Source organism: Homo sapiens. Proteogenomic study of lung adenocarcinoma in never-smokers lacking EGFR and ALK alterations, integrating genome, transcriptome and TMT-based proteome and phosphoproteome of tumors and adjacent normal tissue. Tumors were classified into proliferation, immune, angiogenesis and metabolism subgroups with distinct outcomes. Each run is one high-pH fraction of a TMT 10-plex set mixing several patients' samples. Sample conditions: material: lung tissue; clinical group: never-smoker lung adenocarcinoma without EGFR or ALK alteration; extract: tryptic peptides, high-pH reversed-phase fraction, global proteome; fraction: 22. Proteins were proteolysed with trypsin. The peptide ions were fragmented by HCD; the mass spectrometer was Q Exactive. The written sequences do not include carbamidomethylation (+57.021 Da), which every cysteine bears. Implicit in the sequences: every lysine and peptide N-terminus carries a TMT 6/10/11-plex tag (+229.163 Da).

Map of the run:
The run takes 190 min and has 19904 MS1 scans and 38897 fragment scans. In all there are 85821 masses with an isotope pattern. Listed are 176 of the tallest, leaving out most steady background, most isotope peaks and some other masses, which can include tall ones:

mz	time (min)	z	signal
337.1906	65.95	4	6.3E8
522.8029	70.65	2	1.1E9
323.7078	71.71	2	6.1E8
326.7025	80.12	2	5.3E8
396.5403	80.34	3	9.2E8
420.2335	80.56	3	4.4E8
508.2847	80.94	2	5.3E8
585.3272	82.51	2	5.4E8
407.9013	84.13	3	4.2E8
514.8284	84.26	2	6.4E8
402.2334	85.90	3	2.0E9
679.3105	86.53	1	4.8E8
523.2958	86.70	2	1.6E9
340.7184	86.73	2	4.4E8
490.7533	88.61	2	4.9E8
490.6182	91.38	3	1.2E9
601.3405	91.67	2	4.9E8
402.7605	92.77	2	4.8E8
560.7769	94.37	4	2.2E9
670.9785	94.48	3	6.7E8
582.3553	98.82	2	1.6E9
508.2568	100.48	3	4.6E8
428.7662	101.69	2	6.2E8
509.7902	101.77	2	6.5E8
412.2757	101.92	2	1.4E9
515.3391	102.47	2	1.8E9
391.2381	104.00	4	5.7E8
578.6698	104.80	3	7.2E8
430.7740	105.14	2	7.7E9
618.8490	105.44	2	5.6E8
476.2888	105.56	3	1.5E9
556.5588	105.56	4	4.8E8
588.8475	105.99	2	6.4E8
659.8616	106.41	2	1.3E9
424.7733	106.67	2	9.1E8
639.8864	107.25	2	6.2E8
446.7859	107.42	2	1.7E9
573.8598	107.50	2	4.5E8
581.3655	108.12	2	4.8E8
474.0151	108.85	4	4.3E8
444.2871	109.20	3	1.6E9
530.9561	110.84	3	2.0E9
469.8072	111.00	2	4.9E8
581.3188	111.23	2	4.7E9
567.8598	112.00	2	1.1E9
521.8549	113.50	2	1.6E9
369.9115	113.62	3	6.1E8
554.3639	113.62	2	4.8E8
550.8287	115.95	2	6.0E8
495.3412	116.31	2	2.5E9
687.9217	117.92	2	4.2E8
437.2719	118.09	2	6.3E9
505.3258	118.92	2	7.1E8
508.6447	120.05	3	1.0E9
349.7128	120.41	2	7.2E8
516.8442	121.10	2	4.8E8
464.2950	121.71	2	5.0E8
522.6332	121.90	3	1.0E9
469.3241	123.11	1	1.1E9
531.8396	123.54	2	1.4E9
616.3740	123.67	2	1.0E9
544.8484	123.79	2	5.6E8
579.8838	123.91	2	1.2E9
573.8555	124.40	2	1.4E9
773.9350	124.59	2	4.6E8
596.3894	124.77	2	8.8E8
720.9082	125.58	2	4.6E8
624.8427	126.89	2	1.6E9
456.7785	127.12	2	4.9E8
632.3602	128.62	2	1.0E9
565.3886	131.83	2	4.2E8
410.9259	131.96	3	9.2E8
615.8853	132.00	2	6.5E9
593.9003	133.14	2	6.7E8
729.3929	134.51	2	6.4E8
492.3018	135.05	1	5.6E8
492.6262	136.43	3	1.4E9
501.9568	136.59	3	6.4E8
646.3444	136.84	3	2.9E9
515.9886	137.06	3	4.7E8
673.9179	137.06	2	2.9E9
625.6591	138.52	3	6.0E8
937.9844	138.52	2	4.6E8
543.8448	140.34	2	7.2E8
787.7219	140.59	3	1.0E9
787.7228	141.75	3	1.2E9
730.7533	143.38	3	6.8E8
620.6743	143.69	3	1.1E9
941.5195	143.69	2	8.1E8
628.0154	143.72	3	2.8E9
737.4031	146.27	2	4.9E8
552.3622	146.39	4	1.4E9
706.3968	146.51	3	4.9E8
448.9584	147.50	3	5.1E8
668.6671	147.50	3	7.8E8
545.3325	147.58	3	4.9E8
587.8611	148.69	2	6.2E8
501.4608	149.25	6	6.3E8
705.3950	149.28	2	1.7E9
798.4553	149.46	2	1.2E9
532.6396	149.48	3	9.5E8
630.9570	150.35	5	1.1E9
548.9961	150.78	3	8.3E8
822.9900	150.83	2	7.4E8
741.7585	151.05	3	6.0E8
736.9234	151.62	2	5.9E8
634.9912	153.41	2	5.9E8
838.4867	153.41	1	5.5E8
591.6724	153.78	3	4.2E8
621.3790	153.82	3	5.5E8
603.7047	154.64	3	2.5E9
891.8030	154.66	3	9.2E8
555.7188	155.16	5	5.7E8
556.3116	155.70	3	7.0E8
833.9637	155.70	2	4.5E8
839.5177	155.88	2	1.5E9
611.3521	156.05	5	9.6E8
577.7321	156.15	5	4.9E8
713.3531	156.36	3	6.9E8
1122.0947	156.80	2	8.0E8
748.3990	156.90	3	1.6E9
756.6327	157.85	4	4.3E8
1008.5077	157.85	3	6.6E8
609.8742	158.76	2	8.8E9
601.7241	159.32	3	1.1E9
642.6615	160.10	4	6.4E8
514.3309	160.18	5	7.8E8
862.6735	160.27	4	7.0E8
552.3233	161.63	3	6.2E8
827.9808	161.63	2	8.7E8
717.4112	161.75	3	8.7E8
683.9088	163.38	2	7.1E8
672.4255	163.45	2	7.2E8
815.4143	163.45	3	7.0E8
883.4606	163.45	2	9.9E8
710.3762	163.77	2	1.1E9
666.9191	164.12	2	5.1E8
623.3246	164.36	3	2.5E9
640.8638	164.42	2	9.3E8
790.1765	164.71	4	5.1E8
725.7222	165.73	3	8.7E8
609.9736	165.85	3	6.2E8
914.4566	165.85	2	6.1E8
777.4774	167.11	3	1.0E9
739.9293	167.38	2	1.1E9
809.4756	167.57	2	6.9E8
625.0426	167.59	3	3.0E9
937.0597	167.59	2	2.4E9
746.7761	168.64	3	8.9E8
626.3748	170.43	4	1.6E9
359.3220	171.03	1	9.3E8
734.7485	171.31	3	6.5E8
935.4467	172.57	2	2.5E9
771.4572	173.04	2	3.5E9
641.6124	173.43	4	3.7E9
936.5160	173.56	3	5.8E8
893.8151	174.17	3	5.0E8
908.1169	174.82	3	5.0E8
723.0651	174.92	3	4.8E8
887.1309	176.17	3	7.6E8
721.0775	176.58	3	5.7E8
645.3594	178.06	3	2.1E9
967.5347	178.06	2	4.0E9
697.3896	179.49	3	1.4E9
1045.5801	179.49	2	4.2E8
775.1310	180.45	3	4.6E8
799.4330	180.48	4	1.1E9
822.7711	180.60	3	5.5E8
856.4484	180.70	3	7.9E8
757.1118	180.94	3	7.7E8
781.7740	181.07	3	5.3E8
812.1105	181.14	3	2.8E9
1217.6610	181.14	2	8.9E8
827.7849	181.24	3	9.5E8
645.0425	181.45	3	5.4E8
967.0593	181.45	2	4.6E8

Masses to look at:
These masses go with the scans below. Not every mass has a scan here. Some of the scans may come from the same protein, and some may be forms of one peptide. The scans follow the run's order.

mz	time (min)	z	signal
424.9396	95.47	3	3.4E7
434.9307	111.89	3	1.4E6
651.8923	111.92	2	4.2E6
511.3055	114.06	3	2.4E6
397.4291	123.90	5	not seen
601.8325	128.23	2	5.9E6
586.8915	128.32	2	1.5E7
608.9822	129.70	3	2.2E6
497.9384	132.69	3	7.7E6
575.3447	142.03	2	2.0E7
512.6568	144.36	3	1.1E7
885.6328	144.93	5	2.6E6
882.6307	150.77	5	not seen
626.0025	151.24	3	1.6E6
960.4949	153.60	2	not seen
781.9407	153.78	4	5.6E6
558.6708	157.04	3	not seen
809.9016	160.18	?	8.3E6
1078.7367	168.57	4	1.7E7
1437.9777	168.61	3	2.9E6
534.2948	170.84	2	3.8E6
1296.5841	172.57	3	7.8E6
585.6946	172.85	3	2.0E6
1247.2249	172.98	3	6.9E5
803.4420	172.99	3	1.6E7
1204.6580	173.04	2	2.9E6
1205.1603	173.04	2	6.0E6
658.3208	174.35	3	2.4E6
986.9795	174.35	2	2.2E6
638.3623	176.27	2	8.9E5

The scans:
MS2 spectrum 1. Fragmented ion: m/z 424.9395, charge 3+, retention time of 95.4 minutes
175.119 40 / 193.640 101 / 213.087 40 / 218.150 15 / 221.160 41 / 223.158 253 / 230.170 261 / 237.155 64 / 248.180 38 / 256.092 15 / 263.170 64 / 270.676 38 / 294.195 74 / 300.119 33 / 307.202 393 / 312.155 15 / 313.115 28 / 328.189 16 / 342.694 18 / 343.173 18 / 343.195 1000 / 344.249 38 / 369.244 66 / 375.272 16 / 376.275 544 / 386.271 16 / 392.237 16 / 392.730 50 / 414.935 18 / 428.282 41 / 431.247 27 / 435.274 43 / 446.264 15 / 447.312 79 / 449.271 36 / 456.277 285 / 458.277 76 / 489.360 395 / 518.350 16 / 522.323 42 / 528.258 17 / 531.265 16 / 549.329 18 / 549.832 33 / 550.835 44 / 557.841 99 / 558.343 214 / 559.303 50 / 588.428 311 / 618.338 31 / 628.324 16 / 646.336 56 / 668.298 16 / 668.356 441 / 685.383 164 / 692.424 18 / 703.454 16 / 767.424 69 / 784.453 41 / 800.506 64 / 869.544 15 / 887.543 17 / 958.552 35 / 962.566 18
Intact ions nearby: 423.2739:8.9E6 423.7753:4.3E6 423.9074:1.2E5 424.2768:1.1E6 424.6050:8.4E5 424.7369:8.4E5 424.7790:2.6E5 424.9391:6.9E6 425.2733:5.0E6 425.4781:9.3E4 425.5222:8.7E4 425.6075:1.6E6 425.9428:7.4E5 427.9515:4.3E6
Possible identities:
#1 RSPDVLK	0.99
Assigned peaks: 376.275 = y(1), 489.360 = y(2), 588.428 = y(3), 703.454 = y(4), 800.506 = y(5), 887.543 = y(6), 386.271 = b(1), 193.640 = b(1)^2, 237.155 = b(2)^2, 685.383 = b(4), 343.195 = b(4)^2, 784.453 = b(5), 392.730 = b(5)^2, 449.271 = b(6)^2, 456.277 = b(2)-NH3, 668.356 = b(4)-NH3, 767.424 = b(5)-NH3, 213.087 = int(PD), 300.119 = int(SPD), 312.155 = int(PDV), 328.189 = int(DVL), 230.170 = intact tag

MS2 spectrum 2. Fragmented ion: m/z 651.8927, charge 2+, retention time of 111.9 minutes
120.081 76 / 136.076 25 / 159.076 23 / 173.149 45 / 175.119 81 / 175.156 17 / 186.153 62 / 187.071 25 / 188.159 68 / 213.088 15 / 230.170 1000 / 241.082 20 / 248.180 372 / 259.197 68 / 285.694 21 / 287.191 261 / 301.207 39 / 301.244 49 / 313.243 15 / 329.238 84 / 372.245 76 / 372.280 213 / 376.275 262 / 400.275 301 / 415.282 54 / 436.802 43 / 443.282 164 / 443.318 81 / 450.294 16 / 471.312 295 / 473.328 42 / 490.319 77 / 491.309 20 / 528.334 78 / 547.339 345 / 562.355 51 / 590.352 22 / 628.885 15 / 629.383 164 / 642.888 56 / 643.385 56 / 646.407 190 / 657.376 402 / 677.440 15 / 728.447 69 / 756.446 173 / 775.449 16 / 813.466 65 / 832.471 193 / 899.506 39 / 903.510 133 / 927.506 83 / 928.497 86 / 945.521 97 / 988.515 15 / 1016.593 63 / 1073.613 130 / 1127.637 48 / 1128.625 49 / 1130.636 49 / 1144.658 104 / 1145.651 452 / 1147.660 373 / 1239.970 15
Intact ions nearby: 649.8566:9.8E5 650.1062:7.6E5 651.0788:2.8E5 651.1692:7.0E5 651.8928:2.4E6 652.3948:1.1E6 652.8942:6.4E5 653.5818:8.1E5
Possible identities:
#1 GLAGEVGNK	0.99
Assigned peaks: 376.275 = y(1), 490.319 = y(2), 547.339 = y(3), 646.407 = y(4), 775.449 = y(5), 832.471 = y(6), 903.510 = y(7), 1016.593 = y(8), 287.191 = b(1), 400.275 = b(2), 471.312 = b(3), 528.334 = b(4), 657.376 = b(5), 756.446 = b(6), 813.466 = b(7), 927.506 = b(8), 629.383 = y(4)-NH3, 259.197 = a(1), 372.280 = a(2), 443.318 = a(3), 728.447 = a(6), 642.888 = parent-H2O^2, 159.076 = int(GE-CO), 187.071 = int(GE), 230.170 = intact tag, 643.385 = parent-H2O^2 iso1

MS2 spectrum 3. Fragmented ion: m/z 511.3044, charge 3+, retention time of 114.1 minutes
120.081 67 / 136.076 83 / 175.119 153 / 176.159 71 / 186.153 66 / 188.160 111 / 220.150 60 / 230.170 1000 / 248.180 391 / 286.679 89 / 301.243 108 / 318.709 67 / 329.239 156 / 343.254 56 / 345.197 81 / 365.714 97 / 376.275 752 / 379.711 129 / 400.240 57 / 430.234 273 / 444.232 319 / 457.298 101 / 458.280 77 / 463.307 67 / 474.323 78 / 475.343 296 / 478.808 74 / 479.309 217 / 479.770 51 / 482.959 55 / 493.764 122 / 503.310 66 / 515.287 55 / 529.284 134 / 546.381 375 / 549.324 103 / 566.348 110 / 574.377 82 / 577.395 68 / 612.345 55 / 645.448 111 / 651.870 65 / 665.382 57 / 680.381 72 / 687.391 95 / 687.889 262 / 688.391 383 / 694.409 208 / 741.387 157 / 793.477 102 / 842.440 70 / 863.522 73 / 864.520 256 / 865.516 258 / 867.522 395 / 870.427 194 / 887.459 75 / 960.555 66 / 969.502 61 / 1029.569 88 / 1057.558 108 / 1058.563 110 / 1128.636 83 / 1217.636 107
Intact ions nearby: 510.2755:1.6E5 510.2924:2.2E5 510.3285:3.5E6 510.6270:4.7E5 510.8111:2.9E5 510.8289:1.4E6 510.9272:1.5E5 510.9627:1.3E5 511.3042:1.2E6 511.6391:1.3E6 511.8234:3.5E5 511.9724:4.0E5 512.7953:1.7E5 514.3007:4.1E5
Possible identities:
#1 WRGEEVAVK	0.99
Assigned peaks: 376.275 = y(1), 475.343 = y(2), 546.381 = y(3), 645.448 = y(4), 960.555 = y(7), 286.679 = b(2)^2, 379.711 = b(4)^2, 887.459 = b(5), 444.232 = b(5)^2, 493.764 = b(6)^2, 1057.558 = b(7), 529.284 = b(7)^2, 612.345 = b(3)-NH3, 741.387 = b(4)-NH3, 870.427 = b(5)-NH3, 969.502 = b(6)-NH3, 1029.569 = a(7), 230.170 = intact tag, 1058.563 = b(7) iso1

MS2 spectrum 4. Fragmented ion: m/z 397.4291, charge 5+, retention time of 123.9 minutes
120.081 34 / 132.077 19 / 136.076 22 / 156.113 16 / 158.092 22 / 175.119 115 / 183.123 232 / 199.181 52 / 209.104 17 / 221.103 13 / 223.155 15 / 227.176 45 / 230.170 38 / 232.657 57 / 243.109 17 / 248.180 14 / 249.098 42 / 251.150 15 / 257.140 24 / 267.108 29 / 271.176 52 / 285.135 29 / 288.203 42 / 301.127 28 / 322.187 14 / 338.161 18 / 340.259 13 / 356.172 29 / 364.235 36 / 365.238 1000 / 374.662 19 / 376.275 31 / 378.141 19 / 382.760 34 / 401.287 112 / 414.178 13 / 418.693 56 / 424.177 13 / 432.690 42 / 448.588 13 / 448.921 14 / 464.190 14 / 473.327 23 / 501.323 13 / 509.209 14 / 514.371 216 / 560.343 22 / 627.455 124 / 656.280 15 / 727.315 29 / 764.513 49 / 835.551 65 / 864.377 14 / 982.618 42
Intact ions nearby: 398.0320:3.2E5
Possible identities:
#1 YVGGQEHFAHLLILR isolated at M+1	0.99
Assigned peaks: 175.119 = y(1), 288.203 = y(2), 401.287 = y(3), 514.371 = y(4), 627.455 = y(5), 764.513 = y(6), 382.760 = y(6)^2, 835.551 = y(7), 982.618 = y(8), 560.343 = y(9)^2, 158.092 = y(1)-NH3, 271.176 = y(2)-NH3, 365.238 = a(1), 199.181 = int(LL-CO), 209.104 = int(AH), 223.155 = int(HL-CO), 227.176 = int(LL), 243.109 = int(GGQ), 249.098 = int(EH-H2O), 251.150 = int(HL), 257.140 = int(HF-CO), 267.108 = int(EH), 285.135 = int(HF), 322.187 = int(AHL), 340.259 = int(LLI), 356.172 = int(HFA), 364.235 = int(HLL), 414.178 = int(EHF), 120.081 = imm F, 136.076 = imm Y, 230.170 = intact tag

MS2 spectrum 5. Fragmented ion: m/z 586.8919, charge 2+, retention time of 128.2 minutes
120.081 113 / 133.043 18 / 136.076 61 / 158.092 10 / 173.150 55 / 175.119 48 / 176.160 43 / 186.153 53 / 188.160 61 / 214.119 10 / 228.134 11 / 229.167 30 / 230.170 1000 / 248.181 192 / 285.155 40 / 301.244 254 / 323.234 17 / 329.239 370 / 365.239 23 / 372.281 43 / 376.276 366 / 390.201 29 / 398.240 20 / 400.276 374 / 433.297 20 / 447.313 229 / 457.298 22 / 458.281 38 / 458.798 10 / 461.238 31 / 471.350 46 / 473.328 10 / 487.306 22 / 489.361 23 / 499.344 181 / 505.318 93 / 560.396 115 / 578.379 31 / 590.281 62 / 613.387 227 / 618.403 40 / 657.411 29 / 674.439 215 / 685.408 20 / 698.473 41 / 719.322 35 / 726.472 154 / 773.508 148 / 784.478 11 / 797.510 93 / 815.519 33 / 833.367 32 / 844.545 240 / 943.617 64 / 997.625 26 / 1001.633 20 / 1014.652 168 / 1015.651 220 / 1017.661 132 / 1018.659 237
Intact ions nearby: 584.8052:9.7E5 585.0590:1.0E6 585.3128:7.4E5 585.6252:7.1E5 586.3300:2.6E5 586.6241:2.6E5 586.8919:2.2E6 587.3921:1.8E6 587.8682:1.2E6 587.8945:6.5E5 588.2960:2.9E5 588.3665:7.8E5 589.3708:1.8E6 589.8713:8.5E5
Possible identities:
#1 VAVNLAK	0.99
Assigned peaks: 376.276 = y(1), 447.313 = y(2), 560.396 = y(3), 674.439 = y(4), 773.508 = y(5), 844.545 = y(6), 329.239 = b(1), 400.276 = b(2), 499.344 = b(3), 613.387 = b(4), 726.472 = b(5), 797.510 = b(6), 657.411 = y(4)-NH3, 301.244 = a(1), 372.281 = a(2), 471.350 = a(3), 698.473 = a(5), 578.379 = parent-NH3^2, 214.119 = int(VN), 228.134 = int(NL), 285.155 = int(AVN), 398.240 = int(AVNL), 230.170 = intact tag

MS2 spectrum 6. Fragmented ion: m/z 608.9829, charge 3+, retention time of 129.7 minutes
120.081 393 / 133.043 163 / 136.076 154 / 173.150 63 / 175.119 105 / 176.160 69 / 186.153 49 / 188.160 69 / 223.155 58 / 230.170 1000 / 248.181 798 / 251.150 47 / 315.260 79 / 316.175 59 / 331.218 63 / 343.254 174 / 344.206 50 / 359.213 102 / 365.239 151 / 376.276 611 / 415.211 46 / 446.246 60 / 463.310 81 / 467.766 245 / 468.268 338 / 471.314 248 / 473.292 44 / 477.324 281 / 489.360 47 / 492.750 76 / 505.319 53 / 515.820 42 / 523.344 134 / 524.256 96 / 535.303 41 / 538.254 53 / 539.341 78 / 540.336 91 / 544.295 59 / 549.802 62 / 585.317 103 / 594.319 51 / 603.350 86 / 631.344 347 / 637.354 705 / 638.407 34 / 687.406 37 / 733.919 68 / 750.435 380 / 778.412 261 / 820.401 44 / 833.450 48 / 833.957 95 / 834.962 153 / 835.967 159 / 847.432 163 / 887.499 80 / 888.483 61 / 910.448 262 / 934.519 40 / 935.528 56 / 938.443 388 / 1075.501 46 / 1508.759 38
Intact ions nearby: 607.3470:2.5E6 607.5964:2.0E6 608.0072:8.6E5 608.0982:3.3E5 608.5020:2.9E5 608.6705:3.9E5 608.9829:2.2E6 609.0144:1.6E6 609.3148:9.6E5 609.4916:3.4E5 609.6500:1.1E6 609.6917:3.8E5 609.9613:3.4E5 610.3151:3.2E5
Possible identities:
#1 LQCFCHLCTK	0.99
Assigned peaks: 376.276 = y(1), 477.324 = y(2), 637.354 = y(3), 750.435 = y(4), 887.499 = y(5), 343.254 = b(1), 471.314 = b(2), 631.344 = b(3), 778.412 = b(4), 938.443 = b(5), 1075.501 = b(6), 538.254 = b(6)^2, 315.260 = a(1), 603.350 = a(3), 910.448 = a(5), 223.155 = int(HL-CO), 251.150 = int(HL), 120.081 = imm F, 133.043 = imm C(cam), 230.170 = intact tag

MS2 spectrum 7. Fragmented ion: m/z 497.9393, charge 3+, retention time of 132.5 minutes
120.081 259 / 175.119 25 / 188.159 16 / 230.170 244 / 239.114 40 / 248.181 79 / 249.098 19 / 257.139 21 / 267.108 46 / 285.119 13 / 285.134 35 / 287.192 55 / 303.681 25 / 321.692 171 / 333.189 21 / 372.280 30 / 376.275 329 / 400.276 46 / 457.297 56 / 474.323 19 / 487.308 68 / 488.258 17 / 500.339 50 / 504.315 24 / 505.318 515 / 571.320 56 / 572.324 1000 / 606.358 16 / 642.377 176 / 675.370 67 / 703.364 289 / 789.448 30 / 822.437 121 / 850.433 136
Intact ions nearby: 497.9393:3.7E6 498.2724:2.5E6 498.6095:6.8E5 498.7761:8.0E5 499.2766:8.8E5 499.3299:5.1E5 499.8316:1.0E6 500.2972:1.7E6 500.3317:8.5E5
Possible identities:
#1 GIGDMFHEK	0.99
Assigned peaks: 376.275 = y(1), 505.318 = y(2), 642.377 = y(3), 321.692 = y(3)^2, 789.448 = y(4), 287.192 = b(1), 400.276 = b(2), 457.297 = b(3), 572.324 = b(4), 703.364 = b(5), 850.433 = b(6), 487.308 = y(2)-H2O, 372.280 = a(2), 675.370 = a(5), 822.437 = a(6), 239.114 = int(HE-CO), 249.098 = int(HE-H2O), 257.139 = int(FH-CO), 267.108 = int(HE), 285.134 = int(FH), 120.081 = imm F, 230.170 = intact tag

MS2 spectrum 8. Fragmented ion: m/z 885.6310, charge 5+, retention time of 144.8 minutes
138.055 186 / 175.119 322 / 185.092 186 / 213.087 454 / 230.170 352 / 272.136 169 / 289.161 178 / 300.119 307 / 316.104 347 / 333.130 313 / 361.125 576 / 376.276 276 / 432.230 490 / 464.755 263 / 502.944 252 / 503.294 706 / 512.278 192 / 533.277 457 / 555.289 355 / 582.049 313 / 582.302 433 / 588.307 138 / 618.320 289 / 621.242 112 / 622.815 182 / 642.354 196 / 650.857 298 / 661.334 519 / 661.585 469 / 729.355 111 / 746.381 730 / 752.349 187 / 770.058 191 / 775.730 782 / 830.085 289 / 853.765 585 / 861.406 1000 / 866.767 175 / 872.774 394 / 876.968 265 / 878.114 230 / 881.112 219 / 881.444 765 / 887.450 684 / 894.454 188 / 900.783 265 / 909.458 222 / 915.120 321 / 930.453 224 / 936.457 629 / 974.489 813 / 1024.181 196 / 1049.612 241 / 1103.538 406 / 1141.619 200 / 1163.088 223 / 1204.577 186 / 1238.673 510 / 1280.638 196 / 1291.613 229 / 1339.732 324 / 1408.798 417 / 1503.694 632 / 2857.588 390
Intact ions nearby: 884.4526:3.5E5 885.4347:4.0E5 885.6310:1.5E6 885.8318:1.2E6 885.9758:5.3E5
Possible identities:
#1 EQGLRDIASTPHELYRNDYATM[Oxidation]LPDSTEIDQDTINR isolated at M+1	0.85
#2 EQGLRDIASTPHELYRN[Deamidated]DYATM[Oxidation]LPDSTEIDQDTINR	0.10
The 1 Da shift has two readings: isotope or deamidation.
Assigned peaks, taking the likeliest candidate: 175.119 = y(1), 289.161 = y(2), 503.294 = y(4), 618.320 = y(5), 746.381 = y(6), 861.406 = y(7), 974.489 = y(8), 1103.538 = y(9), 1204.577 = y(10), 1291.613 = y(11), 1503.694 = y(13), 752.349 = y(13)^2, 464.755 = b(6)^2, 650.857 = b(10)^2, 512.278 = b(12)^3, 555.289 = b(13)^3, 1163.088 = b(18)^2, 775.730 = b(18)^3, 830.085 = b(19)^3, 853.765 = b(20)^3, 887.450 = b(21)^3, 936.457 = b(22)^3, 272.136 = y(2)-NH3, 729.355 = y(6)-NH3, 185.092 = int(PD-CO), 213.087 = int(PD), 300.119 = int(PDS), 230.170 = intact tag

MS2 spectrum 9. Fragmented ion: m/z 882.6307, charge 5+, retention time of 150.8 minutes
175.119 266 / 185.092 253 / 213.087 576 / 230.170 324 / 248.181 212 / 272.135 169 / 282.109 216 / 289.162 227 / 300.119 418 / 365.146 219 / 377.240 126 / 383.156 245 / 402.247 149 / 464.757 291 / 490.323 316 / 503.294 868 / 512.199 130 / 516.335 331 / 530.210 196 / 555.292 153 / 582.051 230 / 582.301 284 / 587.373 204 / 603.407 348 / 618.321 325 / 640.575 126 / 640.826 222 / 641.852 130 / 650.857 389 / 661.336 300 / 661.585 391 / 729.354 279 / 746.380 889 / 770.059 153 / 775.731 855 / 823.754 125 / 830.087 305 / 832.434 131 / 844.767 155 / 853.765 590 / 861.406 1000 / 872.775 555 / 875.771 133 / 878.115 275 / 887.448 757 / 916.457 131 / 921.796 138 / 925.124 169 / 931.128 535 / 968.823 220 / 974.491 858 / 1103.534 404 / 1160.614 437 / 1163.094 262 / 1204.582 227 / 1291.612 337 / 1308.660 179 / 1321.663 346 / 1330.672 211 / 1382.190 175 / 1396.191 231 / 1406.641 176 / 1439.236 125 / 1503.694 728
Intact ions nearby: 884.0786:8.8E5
Possible identities:
#1 EQGLRDIASTPHELYRNDYATMLPDSTEIDQDTINR isolated at M+2	0.98
Assigned peaks: 175.119 = y(1), 289.162 = y(2), 402.247 = y(3), 503.294 = y(4), 618.321 = y(5), 746.380 = y(6), 861.406 = y(7), 974.491 = y(8), 1103.534 = y(9), 1204.582 = y(10), 1291.612 = y(11), 1406.641 = y(12), 1503.694 = y(13), 464.757 = b(6)^2, 650.857 = b(10)^2, 832.434 = b(13)^2, 555.292 = b(13)^3, 1163.094 = b(18)^2, 775.731 = b(18)^3, 830.087 = b(19)^3, 853.765 = b(20)^3, 1330.672 = b(21)^2, 887.448 = b(21)^3, 1396.191 = b(22)^2, 931.128 = b(22)^3, 968.823 = b(23)^3, 272.135 = y(2)-NH3, 729.354 = y(6)-NH3, 641.852 = b(10)-H2O^2, 1321.663 = b(21)-H2O^2, 185.092 = int(PD-CO), 213.087 = int(PD), 282.109 = int(PDS-H2O), 300.119 = int(PDS), 530.210 = int(PDSTE), 230.170 = intact tag

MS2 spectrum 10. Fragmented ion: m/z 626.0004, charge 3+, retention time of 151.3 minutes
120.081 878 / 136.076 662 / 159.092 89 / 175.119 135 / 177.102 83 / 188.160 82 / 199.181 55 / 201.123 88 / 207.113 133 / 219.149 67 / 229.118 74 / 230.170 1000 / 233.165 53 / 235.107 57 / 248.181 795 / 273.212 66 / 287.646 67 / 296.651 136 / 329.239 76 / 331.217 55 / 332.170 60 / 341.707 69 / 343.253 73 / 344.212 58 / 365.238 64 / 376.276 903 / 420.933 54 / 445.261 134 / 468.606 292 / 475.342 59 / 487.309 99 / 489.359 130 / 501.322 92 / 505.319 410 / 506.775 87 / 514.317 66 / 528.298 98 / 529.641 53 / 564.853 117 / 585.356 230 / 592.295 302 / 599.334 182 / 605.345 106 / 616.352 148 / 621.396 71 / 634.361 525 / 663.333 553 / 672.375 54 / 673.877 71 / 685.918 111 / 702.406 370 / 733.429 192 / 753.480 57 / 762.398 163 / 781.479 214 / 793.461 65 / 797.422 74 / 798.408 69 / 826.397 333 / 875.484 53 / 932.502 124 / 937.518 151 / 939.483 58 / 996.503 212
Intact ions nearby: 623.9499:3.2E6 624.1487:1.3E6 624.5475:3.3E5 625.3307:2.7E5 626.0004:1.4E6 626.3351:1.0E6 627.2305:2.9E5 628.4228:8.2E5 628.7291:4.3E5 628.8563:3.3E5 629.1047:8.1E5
Possible identities:
#1 NTM[Oxidation]AYIGFVEEK	0.99
Assigned peaks: 376.276 = y(1), 505.319 = y(2), 634.361 = y(3), 733.429 = y(4), 937.518 = y(6), 344.212 = b(1), 445.261 = b(2), 592.295 = b(3), 663.333 = b(4), 826.397 = b(5), 939.483 = b(6), 996.503 = b(7), 487.309 = y(2)-H2O, 616.352 = y(3)-H2O, 528.298 = b(3)-CH4SO, 599.334 = b(4)-CH4SO, 762.398 = b(5)-CH4SO, 875.484 = b(6)-CH4SO, 932.502 = b(7)-CH4SO, 201.123 = int(VE-CO), 207.113 = int(AY-CO), 229.118 = int(VE), 235.107 = int(AY), 120.081 = imm F, 136.076 = imm Y, 230.170 = intact tag

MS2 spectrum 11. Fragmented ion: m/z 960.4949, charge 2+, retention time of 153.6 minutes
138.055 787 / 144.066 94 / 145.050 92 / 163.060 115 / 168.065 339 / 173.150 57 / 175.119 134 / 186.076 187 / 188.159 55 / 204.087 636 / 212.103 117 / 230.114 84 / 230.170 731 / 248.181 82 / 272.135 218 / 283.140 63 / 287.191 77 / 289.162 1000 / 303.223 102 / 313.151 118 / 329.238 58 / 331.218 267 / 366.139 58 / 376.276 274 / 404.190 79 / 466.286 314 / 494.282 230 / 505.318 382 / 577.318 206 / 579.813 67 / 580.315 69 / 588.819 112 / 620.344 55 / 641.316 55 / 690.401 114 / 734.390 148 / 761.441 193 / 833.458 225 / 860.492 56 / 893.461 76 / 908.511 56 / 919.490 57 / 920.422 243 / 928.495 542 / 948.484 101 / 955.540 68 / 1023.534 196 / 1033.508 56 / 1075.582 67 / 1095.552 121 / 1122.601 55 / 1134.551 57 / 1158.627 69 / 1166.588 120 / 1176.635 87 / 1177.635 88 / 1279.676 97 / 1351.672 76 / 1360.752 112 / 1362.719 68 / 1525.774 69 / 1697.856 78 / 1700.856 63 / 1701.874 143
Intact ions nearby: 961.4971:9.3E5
Possible identities:
#1 TYM[Oxidation]LAFDVNDEK	0.99
Assigned peaks: 376.276 = y(1), 505.318 = y(2), 620.344 = y(3), 734.390 = y(4), 833.458 = y(5), 948.484 = y(6), 1095.552 = y(7), 1166.588 = y(8), 1279.676 = y(9), 331.218 = b(1), 494.282 = b(2), 641.316 = b(3), 1362.719 = y(10)-CH4SO, 1525.774 = y(11)-CH4SO, 577.318 = b(3)-CH4SO, 690.401 = b(4)-CH4SO, 761.441 = b(5)-CH4SO, 908.511 = b(6)-CH4SO, 1023.534 = b(7)-CH4SO, 1122.601 = b(8)-CH4SO, 1351.672 = b(10)-CH4SO, 303.223 = a(1), 466.286 = a(2), 928.495 = parent-CH4SO^2, 230.170 = intact tag

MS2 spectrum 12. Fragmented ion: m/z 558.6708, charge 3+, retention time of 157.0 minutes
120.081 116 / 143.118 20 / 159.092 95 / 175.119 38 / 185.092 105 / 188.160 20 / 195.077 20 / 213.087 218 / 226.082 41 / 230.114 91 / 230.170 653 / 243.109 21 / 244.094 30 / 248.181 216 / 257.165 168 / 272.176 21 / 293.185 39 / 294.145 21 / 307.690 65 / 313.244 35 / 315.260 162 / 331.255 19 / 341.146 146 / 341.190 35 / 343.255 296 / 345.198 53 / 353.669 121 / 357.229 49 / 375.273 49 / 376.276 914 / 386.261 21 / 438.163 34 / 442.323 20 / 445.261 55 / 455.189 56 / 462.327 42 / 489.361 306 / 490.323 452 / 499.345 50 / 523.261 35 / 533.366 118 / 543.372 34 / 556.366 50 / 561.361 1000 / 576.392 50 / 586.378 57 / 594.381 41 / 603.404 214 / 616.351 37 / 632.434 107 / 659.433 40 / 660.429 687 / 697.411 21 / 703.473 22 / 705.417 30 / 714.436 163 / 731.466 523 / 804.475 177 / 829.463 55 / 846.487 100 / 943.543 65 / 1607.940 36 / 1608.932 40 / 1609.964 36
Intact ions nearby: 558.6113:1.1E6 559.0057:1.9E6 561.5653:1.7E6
Possible identities:
#1 LFAVAPNQ[Deamidated]NLK	0.95
#2 LFAVAPN[Deamidated]QNLK	0.05
Localization is not certain.
Assigned peaks, taking the likeliest candidate: 376.276 = y(1), 489.361 = y(2), 603.404 = y(3), 846.487 = y(5), 943.543 = y(6), 343.255 = b(1), 490.323 = b(2), 561.361 = b(3), 660.429 = b(4), 731.466 = b(5), 586.378 = y(3)-NH3, 714.436 = y(4)-H2O, 829.463 = y(5)-NH3, 315.260 = a(1), 462.327 = a(2), 533.366 = a(3), 632.434 = a(4), 703.473 = a(5), 244.094 = int(NQ[Deamidated]), 341.146 = int(PNQ[Deamidated]), 455.189 = int(PNQ[Deamidated]N), 120.081 = imm F, 230.170 = intact tag

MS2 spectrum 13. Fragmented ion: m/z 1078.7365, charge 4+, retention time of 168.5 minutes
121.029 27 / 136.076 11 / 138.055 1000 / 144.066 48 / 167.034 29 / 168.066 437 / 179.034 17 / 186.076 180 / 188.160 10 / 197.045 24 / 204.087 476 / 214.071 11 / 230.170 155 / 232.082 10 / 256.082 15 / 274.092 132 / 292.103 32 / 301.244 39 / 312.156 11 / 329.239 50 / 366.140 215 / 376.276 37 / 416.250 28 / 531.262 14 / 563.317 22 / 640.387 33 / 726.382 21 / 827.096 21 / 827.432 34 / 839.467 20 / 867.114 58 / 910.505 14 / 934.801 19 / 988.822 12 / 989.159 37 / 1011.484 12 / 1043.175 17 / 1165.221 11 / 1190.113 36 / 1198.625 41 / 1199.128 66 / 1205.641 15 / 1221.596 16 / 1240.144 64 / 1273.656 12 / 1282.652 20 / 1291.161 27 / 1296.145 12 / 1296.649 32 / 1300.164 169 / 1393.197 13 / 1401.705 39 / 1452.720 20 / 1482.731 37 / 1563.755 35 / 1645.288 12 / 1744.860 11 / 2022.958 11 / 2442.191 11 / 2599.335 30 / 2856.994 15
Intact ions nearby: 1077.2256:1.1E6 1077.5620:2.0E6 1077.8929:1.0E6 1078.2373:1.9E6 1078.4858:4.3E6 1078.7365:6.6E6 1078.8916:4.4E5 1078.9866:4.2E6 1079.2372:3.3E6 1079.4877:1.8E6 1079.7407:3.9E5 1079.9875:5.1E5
Possible identities:
#1 WFYIASAFRNEEYN[Glycan:HexNAc4Hex5NeuAc1]K isolated at M+2	0.90
Assigned peaks: 376.276 = y(1), 416.250 = b(1), 563.317 = b(2), 726.382 = b(3), 839.467 = b(4), 910.505 = b(5), 827.432 = y(12)-NH3^2, 138.055 = ox HexNAc fragment, 144.066 = ox HexNAc fragment, 168.066 = ox HexNAc-2H2O, 186.076 = ox HexNAc-H2O, 204.087 = ox HexNAc, 274.092 = ox NeuAc-H2O, 292.103 = ox NeuAc, 366.140 = ox HexHexNAc, 867.114 = Y1^3, 934.801 = Y2^3, 988.822 = Y3^3, 1198.625 = Y0^2, 1300.164 = Y1^2, 1401.705 = Y2^2, 1482.731 = Y3^2, 1563.755 = Y4^2, 2599.335 = Y1, 136.076 = imm Y, 230.170 = intact tag, 989.159 = Y3^3 iso1, 1199.128 = Y0^2 iso1

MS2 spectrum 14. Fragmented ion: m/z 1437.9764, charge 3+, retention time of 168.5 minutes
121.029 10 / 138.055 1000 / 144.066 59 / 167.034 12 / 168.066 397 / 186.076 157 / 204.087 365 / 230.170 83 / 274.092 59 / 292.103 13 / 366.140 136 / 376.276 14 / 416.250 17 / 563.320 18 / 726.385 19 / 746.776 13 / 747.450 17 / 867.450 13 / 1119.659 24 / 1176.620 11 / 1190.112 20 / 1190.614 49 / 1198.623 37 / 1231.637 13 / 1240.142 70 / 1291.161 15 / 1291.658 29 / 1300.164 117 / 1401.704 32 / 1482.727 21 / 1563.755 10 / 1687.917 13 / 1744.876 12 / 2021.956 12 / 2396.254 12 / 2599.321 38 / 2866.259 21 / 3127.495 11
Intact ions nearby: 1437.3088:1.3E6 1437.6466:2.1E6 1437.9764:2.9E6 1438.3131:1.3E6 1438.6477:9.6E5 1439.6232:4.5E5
Possible identities:
#1 WFYIASAFRNEEYN[Glycan:HexNAc4Hex5NeuAc1]K isolated at M+2	0.90
Assigned peaks: 376.276 = y(1), 416.250 = b(1), 563.320 = b(2), 726.385 = b(3), 138.055 = ox HexNAc fragment, 144.066 = ox HexNAc fragment, 168.066 = ox HexNAc-2H2O, 186.076 = ox HexNAc-H2O, 204.087 = ox HexNAc, 274.092 = ox NeuAc-H2O, 292.103 = ox NeuAc, 366.140 = ox HexHexNAc, 1198.623 = Y0^2, 1300.164 = Y1^2, 1401.704 = Y2^2, 1482.727 = Y3^2, 1563.755 = Y4^2, 2396.254 = Y0, 2599.321 = Y1, 230.170 = intact tag

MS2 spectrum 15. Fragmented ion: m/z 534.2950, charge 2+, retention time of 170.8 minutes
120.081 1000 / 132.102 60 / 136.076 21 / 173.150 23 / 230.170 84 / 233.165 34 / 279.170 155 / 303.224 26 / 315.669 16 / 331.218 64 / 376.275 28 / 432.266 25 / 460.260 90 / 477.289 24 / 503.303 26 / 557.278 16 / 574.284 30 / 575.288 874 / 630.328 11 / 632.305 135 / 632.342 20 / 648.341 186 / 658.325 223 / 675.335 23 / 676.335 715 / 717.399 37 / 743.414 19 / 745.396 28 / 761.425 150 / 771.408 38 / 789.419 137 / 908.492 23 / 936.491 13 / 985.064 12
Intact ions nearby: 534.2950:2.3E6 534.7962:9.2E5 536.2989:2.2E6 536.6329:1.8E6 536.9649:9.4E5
Possible identities:
#1 TEDTIFL	0.99
Assigned peaks: 132.102 = y(1), 279.170 = y(2), 331.218 = b(1), 460.260 = b(2), 575.288 = b(3), 676.335 = b(4), 789.419 = b(5), 936.491 = b(6), 557.278 = b(3)-H2O, 658.325 = b(4)-H2O, 771.408 = b(5)-H2O, 303.224 = a(1), 432.266 = a(2), 648.341 = a(4), 761.425 = a(5), 908.492 = a(6), 120.081 = imm F, 230.170 = intact tag

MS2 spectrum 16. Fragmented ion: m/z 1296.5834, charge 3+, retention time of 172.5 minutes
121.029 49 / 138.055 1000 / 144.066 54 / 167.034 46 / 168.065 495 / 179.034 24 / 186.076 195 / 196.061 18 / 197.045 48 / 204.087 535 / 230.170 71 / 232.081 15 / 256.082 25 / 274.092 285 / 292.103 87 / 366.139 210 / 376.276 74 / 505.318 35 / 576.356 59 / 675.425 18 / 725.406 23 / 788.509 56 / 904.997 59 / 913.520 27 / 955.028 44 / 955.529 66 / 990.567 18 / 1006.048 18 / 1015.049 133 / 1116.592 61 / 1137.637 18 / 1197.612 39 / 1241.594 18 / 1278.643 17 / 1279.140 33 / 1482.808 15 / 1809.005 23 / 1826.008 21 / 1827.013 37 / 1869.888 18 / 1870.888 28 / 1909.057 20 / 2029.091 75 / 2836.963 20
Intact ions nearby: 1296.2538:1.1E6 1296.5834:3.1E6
Possible identities:
#1 NMTLFSDLVAEK with an N-glycan of about 2061 Da, composition not settled, taking the precursor as the M+1 isotope peak	0.90
Assigned peaks: 376.276 = y(1), 505.318 = y(2), 576.356 = y(3), 675.425 = y(4), 788.509 = y(5), 990.567 = y(7), 1137.637 = y(8), 1482.808 = y(11), 138.055 = ox HexNAc fragment, 144.066 = ox HexNAc fragment, 168.065 = ox HexNAc-2H2O, 186.076 = ox HexNAc-H2O, 204.087 = ox HexNAc, 366.139 = ox HexHexNAc, 1015.049 = Y1^2, 1116.592 = Y2^2, 1197.612 = Y3^2, 1278.643 = Y4^2, 1826.008 = Y0, 2029.091 = Y1, 230.170 = intact tag, 1279.140 = Y4^2 iso1, 1827.013 = Y0 iso1

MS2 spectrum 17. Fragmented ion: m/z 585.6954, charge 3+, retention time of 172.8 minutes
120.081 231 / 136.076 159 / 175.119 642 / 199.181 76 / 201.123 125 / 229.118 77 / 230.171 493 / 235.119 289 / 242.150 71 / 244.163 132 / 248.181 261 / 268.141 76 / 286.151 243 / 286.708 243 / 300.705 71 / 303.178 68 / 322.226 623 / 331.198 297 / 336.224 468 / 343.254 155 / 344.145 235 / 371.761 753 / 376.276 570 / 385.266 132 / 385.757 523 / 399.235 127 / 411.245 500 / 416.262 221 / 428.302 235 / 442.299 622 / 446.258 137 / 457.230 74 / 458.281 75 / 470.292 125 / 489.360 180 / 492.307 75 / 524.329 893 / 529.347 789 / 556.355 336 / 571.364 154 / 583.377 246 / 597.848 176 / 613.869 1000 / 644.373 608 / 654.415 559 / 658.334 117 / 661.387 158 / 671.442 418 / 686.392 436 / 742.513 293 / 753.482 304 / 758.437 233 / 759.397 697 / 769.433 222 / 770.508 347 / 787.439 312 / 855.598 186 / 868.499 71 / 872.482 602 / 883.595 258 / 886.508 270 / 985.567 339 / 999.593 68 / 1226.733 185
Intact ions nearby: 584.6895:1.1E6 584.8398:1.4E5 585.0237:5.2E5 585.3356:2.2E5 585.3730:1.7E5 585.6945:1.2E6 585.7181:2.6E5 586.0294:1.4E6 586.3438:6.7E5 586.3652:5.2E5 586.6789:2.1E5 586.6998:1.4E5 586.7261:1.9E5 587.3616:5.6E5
Possible identities:
#1 RTIAVLLDDILQR	0.99
Assigned peaks: 175.119 = y(1), 303.178 = y(2), 416.262 = y(3), 529.347 = y(4), 644.373 = y(5), 759.397 = y(6), 872.482 = y(7), 985.567 = y(8), 244.163 = b(2)^2, 300.705 = b(3)^2, 671.442 = b(4), 336.224 = b(4)^2, 770.508 = b(5), 385.757 = b(5)^2, 883.595 = b(6), 442.299 = b(6)^2, 556.355 = b(8)^2, 1226.733 = b(9), 613.869 = b(9)^2, 286.151 = y(2)-NH3, 399.235 = y(3)-NH3, 470.292 = b(2)-NH3, 583.377 = b(3)-NH3, 654.415 = b(4)-NH3, 753.482 = b(5)-NH3, 742.513 = a(5), 855.598 = a(6), 201.123 = int(LD-CO), 229.118 = int(LD), 242.150 = int(LQ), 344.145 = int(LDD), 457.230 = int(LLDD), 230.171 = intact tag

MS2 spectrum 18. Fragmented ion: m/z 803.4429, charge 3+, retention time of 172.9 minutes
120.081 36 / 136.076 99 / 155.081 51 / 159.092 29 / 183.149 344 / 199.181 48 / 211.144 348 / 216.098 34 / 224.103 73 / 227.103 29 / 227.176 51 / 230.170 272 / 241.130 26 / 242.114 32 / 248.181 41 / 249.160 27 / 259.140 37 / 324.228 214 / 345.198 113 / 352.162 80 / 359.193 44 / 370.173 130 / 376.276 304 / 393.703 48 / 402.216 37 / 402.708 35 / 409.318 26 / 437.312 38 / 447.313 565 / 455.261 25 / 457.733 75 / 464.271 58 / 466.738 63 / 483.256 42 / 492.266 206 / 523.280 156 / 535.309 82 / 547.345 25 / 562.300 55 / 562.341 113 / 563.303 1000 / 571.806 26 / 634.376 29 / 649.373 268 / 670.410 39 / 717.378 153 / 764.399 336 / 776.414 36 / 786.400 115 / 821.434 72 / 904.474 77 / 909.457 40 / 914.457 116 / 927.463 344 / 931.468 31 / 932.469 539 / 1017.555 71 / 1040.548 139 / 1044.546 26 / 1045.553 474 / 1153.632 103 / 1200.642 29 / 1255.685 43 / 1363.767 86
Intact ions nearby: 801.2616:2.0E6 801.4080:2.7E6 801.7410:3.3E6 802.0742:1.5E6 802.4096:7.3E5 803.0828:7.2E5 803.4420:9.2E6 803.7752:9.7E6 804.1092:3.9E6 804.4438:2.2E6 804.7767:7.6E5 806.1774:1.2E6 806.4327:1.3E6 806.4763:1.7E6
Possible identities:
#1 DFAPGSQLPILLYDSDAK	0.99
Assigned peaks: 376.276 = y(1), 447.313 = y(2), 562.341 = y(3), 649.373 = y(4), 764.399 = y(5), 927.463 = y(6), 1040.548 = y(7), 1153.632 = y(8), 1363.767 = y(10), 345.198 = b(1), 492.266 = b(2), 563.303 = b(3), 717.378 = b(5), 932.469 = b(7), 1045.553 = b(8), 1255.685 = b(10), 909.457 = y(6)-H2O, 786.400 = b(6)-H2O, 914.457 = b(7)-H2O, 464.271 = a(2), 535.309 = a(3), 904.474 = a(7), 1017.555 = a(8), 155.081 = int(PG), 183.149 = int(LP-CO), 199.181 = int(IL-CO), 211.144 = int(LP), 216.098 = int(SQ), 224.103 = int(PGS-H2O), 227.176 = int(IL), 242.114 = int(PGS), 324.228 = int(LPI), 370.173 = int(PGSQ), 437.312 = int(LPIL), 483.256 = int(PGSQL), 120.081 = imm F, 136.076 = imm Y, 230.170 = intact tag

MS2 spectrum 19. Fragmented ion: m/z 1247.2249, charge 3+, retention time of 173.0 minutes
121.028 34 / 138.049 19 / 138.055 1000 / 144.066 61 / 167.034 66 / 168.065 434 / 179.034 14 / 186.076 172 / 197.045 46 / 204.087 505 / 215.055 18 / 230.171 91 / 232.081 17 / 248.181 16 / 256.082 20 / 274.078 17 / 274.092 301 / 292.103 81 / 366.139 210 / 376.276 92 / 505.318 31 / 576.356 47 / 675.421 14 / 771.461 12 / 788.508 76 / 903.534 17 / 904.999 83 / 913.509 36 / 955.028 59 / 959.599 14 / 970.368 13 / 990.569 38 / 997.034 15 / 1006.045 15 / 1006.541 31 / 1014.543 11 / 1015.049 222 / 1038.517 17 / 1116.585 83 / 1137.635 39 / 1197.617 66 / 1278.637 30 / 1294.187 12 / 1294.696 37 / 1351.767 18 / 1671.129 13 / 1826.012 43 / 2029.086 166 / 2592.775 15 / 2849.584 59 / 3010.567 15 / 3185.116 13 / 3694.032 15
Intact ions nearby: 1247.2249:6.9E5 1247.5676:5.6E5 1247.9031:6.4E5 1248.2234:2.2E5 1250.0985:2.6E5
Possible identities:
#1 NMTLFSDLVAEK with an N-glycan of about 1914 Da, composition not settled	0.90
Assigned peaks: 376.276 = y(1), 505.318 = y(2), 576.356 = y(3), 675.421 = y(4), 788.508 = y(5), 903.534 = y(6), 990.569 = y(7), 1137.635 = y(8), 1351.767 = y(10), 1038.517 = b(7), 138.055 = ox HexNAc fragment, 144.066 = ox HexNAc fragment, 168.065 = ox HexNAc-2H2O, 186.076 = ox HexNAc-H2O, 204.087 = ox HexNAc, 274.092 = ox NeuAc-H2O, 292.103 = ox NeuAc, 366.139 = ox HexHexNAc, 913.509 = Y0^2, 1015.049 = Y1^2, 1116.585 = Y2^2, 1197.617 = Y3^2, 1278.637 = Y4^2, 1826.012 = Y0, 2029.086 = Y1, 230.171 = intact tag

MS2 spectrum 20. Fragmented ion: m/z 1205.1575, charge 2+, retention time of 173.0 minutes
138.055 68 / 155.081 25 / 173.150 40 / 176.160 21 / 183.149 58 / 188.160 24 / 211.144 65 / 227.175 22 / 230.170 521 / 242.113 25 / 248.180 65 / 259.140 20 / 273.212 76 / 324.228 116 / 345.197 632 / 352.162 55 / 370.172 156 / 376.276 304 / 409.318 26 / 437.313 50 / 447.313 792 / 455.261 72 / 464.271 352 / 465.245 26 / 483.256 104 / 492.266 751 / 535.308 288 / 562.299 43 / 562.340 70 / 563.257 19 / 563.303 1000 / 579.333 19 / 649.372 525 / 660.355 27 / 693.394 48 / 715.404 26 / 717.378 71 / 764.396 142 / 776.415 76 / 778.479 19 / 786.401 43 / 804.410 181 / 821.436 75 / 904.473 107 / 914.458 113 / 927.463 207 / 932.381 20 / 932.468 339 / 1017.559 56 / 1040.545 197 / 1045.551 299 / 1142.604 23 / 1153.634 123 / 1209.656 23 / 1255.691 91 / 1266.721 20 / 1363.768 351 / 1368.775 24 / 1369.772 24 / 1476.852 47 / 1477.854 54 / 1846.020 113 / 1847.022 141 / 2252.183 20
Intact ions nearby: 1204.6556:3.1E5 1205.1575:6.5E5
Possible identities:
#1 DFAPGSQLPILLYDSDAK isolated at M+1	0.99
Assigned peaks: 376.276 = y(1), 447.313 = y(2), 562.340 = y(3), 649.372 = y(4), 764.396 = y(5), 927.463 = y(6), 1040.545 = y(7), 1153.634 = y(8), 1266.721 = y(9), 1363.768 = y(10), 1476.852 = y(11), 1846.020 = y(15), 345.197 = b(1), 492.266 = b(2), 563.303 = b(3), 660.355 = b(4), 717.378 = b(5), 804.410 = b(6), 932.468 = b(7), 1045.551 = b(8), 1142.604 = b(9), 1255.691 = b(10), 1368.775 = b(11), 786.401 = b(6)-H2O, 914.458 = b(7)-H2O, 464.271 = a(2), 535.308 = a(3), 776.415 = a(6), 904.473 = a(7), 1017.559 = a(8), 155.081 = int(PG), 183.149 = int(LP-CO), 211.144 = int(LP), 227.175 = int(IL), 242.113 = int(PGS), 324.228 = int(LPI), 370.172 = int(PGSQ), 437.313 = int(LPIL), 483.256 = int(PGSQL), 715.404 = int(PILLYD), 230.170 = intact tag, 1369.772 = b(11) iso1, 1477.854 = y(11) iso1, 1847.022 = y(15) iso1

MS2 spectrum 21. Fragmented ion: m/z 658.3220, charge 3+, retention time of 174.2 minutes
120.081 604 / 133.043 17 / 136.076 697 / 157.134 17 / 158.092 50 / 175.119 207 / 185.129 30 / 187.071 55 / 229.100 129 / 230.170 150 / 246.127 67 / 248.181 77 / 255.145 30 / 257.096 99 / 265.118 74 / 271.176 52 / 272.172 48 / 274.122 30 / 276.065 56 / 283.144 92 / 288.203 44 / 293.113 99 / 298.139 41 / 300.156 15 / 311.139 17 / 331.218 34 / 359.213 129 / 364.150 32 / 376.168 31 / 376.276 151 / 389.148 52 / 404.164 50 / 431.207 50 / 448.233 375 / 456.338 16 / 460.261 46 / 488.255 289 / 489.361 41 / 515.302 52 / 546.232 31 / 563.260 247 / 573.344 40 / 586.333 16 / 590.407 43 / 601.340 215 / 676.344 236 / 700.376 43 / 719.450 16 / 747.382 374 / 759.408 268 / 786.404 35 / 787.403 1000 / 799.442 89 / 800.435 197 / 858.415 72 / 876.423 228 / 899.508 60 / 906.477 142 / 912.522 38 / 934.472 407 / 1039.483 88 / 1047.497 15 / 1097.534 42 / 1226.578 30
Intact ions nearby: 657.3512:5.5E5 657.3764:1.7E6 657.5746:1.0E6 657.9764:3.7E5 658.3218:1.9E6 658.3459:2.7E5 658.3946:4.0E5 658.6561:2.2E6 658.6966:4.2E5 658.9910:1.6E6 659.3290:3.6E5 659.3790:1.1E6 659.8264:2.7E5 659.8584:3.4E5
Possible identities:
#1 EQ[Deamidated]LGEFYEALDCLR	0.99
Assigned peaks: 175.119 = y(1), 288.203 = y(2), 448.233 = y(3), 563.260 = y(4), 676.344 = y(5), 747.382 = y(6), 876.423 = y(7), 1039.483 = y(8), 359.213 = b(1), 488.255 = b(2), 601.340 = b(3), 787.403 = b(5), 934.472 = b(6), 1097.534 = b(7), 1226.578 = b(8), 158.092 = y(1)-NH3, 271.176 = y(2)-NH3, 431.207 = y(3)-NH3, 546.232 = y(4)-NH3, 858.415 = y(7)-H2O, 331.218 = a(1), 460.261 = a(2), 573.344 = a(3), 759.408 = a(5), 906.477 = a(6), 157.134 = int(AL-CO), 185.129 = int(AL), 187.071 = int(GE), 246.127 = int(CL-CO), 265.118 = int(YE-CO), 274.122 = int(CL), 276.065 = int(DC), 283.144 = int(FY-CO), 293.113 = int(YE), 300.156 = int(Q[Deamidated]LG), 311.139 = int(FY), 364.150 = int(YEA), 389.148 = int(LDC), 120.081 = imm F, 133.043 = imm C(cam), 136.076 = imm Y, 230.170 = intact tag

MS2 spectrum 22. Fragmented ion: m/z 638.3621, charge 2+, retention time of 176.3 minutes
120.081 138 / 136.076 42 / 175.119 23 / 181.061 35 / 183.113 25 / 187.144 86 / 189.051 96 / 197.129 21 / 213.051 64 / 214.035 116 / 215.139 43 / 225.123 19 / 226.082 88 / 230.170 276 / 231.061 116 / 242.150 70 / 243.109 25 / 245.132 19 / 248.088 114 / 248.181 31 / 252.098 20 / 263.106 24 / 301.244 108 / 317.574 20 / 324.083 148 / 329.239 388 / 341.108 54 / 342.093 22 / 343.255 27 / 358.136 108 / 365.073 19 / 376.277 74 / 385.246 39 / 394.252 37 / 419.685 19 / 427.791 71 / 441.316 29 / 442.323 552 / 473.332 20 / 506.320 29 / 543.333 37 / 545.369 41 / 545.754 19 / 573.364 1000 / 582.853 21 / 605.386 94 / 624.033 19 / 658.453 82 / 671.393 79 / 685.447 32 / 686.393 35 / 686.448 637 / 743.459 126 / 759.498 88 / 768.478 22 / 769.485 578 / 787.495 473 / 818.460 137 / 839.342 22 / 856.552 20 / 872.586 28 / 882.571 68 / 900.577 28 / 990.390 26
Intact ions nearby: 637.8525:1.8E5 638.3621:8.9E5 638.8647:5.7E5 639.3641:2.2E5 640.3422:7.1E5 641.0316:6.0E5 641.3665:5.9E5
Possible identities:
#1 VLMLTLQND	0.99
Assigned peaks: 248.088 = y(2), 329.239 = b(1), 442.323 = b(2), 573.364 = b(3), 686.448 = b(4), 787.495 = b(5), 900.577 = b(6), 231.061 = y(2)-NH3, 358.136 = y(3)-H2O, 769.485 = b(5)-H2O, 882.571 = b(6)-H2O, 301.244 = a(1), 545.369 = a(3), 658.453 = a(4), 759.498 = a(5), 872.586 = a(6), 187.144 = int(LT-CO), 197.129 = int(LT-H2O), 215.139 = int(LT), 242.150 = int(LQ), 243.109 = int(QN), 245.132 = int(LM), 230.170 = intact tag

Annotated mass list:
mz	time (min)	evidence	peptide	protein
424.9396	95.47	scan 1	RSPDVLK	CLIC3
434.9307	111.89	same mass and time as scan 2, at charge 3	GLAGEVGNK	COL6A2
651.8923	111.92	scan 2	GLAGEVGNK	COL6A2
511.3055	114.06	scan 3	WRGEEVAVK	TGFBR1 (or a close relative)
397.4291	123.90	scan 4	YVGGQEHFAHLLILR isolated at M+1	ORM1
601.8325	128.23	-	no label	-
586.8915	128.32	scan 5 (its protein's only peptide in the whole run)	VAVNLAK	GPR108 (rests on one peptide)
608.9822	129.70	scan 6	LQCFCHLCTK	TGFBR1
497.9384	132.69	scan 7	GIGDMFHEK	COL6A2
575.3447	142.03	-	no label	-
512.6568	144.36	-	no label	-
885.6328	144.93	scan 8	EQGLRDIASTPHELYRNDYATM[Oxidation]LPDSTEIDQDTINR isolated at M+1	COL6A2
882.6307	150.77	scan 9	EQGLRDIASTPHELYRNDYATMLPDSTEIDQDTINR isolated at M+2	COL6A2
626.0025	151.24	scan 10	NTM[Oxidation]AYIGFVEEK	PDLIM5
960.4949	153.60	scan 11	TYM[Oxidation]LAFDVNDEK	ORM1
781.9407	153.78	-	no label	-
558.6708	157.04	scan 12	LFAVAPNQ[Deamidated]NLK (site uncertain)	COL6A2
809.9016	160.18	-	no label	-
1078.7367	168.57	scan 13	WFYIASAFRNEEYN[Glycan:HexNAc4Hex5NeuAc1]K isolated at M+2	ORM1 (or a close relative)
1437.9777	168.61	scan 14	WFYIASAFRNEEYN[Glycan:HexNAc4Hex5NeuAc1]K isolated at M+2	ORM1 (or a close relative)
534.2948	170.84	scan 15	TEDTIFL	ORM1 (or a close relative)
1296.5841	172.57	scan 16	NMTLFSDLVAEK carrying about 2061 Da of N-glycan of unsettled composition, taking the precursor as the M+1 isotope peak	COL6A2
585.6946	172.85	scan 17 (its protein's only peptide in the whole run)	RTIAVLLDDILQR	CCDC126 (rests on one peptide)
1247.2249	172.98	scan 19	NMTLFSDLVAEK, glycosylated (about 1914 Da of glycan, composition uncertain)	COL6A2
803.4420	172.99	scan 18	DFAPGSQLPILLYDSDAK	CLIC3
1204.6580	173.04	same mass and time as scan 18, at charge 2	DFAPGSQLPILLYDSDAK	CLIC3
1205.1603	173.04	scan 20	DFAPGSQLPILLYDSDAK isolated at M+1	CLIC3
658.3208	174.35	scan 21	EQ[Deamidated]LGEFYEALDCLR	ORM1
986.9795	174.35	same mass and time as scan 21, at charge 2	EQ[Deamidated]LGEFYEALDCLR	ORM1
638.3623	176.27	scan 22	VLMLTLQND	OXSR1 (or a close relative)

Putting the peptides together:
- Scans 1, 18 and 20: 2 peptides of Chloride intracellular channel protein 3 (CLIC3, O95833). These scans cover residues 48-72 of its 236 residues.
- Scans 2, 7, 8, 9, 12, 16 and 19: 5 peptides of Collagen alpha-2(VI) chain (COL6A2, P12110). These scans cover residues 187-233, 454-462, 758-766 and 785-796 of its 1019 residues.
- Scans 3 and 6: 2 peptides of TGF-beta receptor type-1 (TGFBR1, P36897). These scans cover residues 34-43 and 224-232 of its 503 residues. 1 of the peptides could also come from a close relative.
- Scans 4, 11, 13, 14, 15 and 21: 5 peptides of Alpha-1-acid glycoprotein 1 (ORM1, P02763). These scans cover residues 43-57, 74-80, 109-123, 127-138 and 154-167 of its 201 residues. 2 of the peptides could also come from a close relative.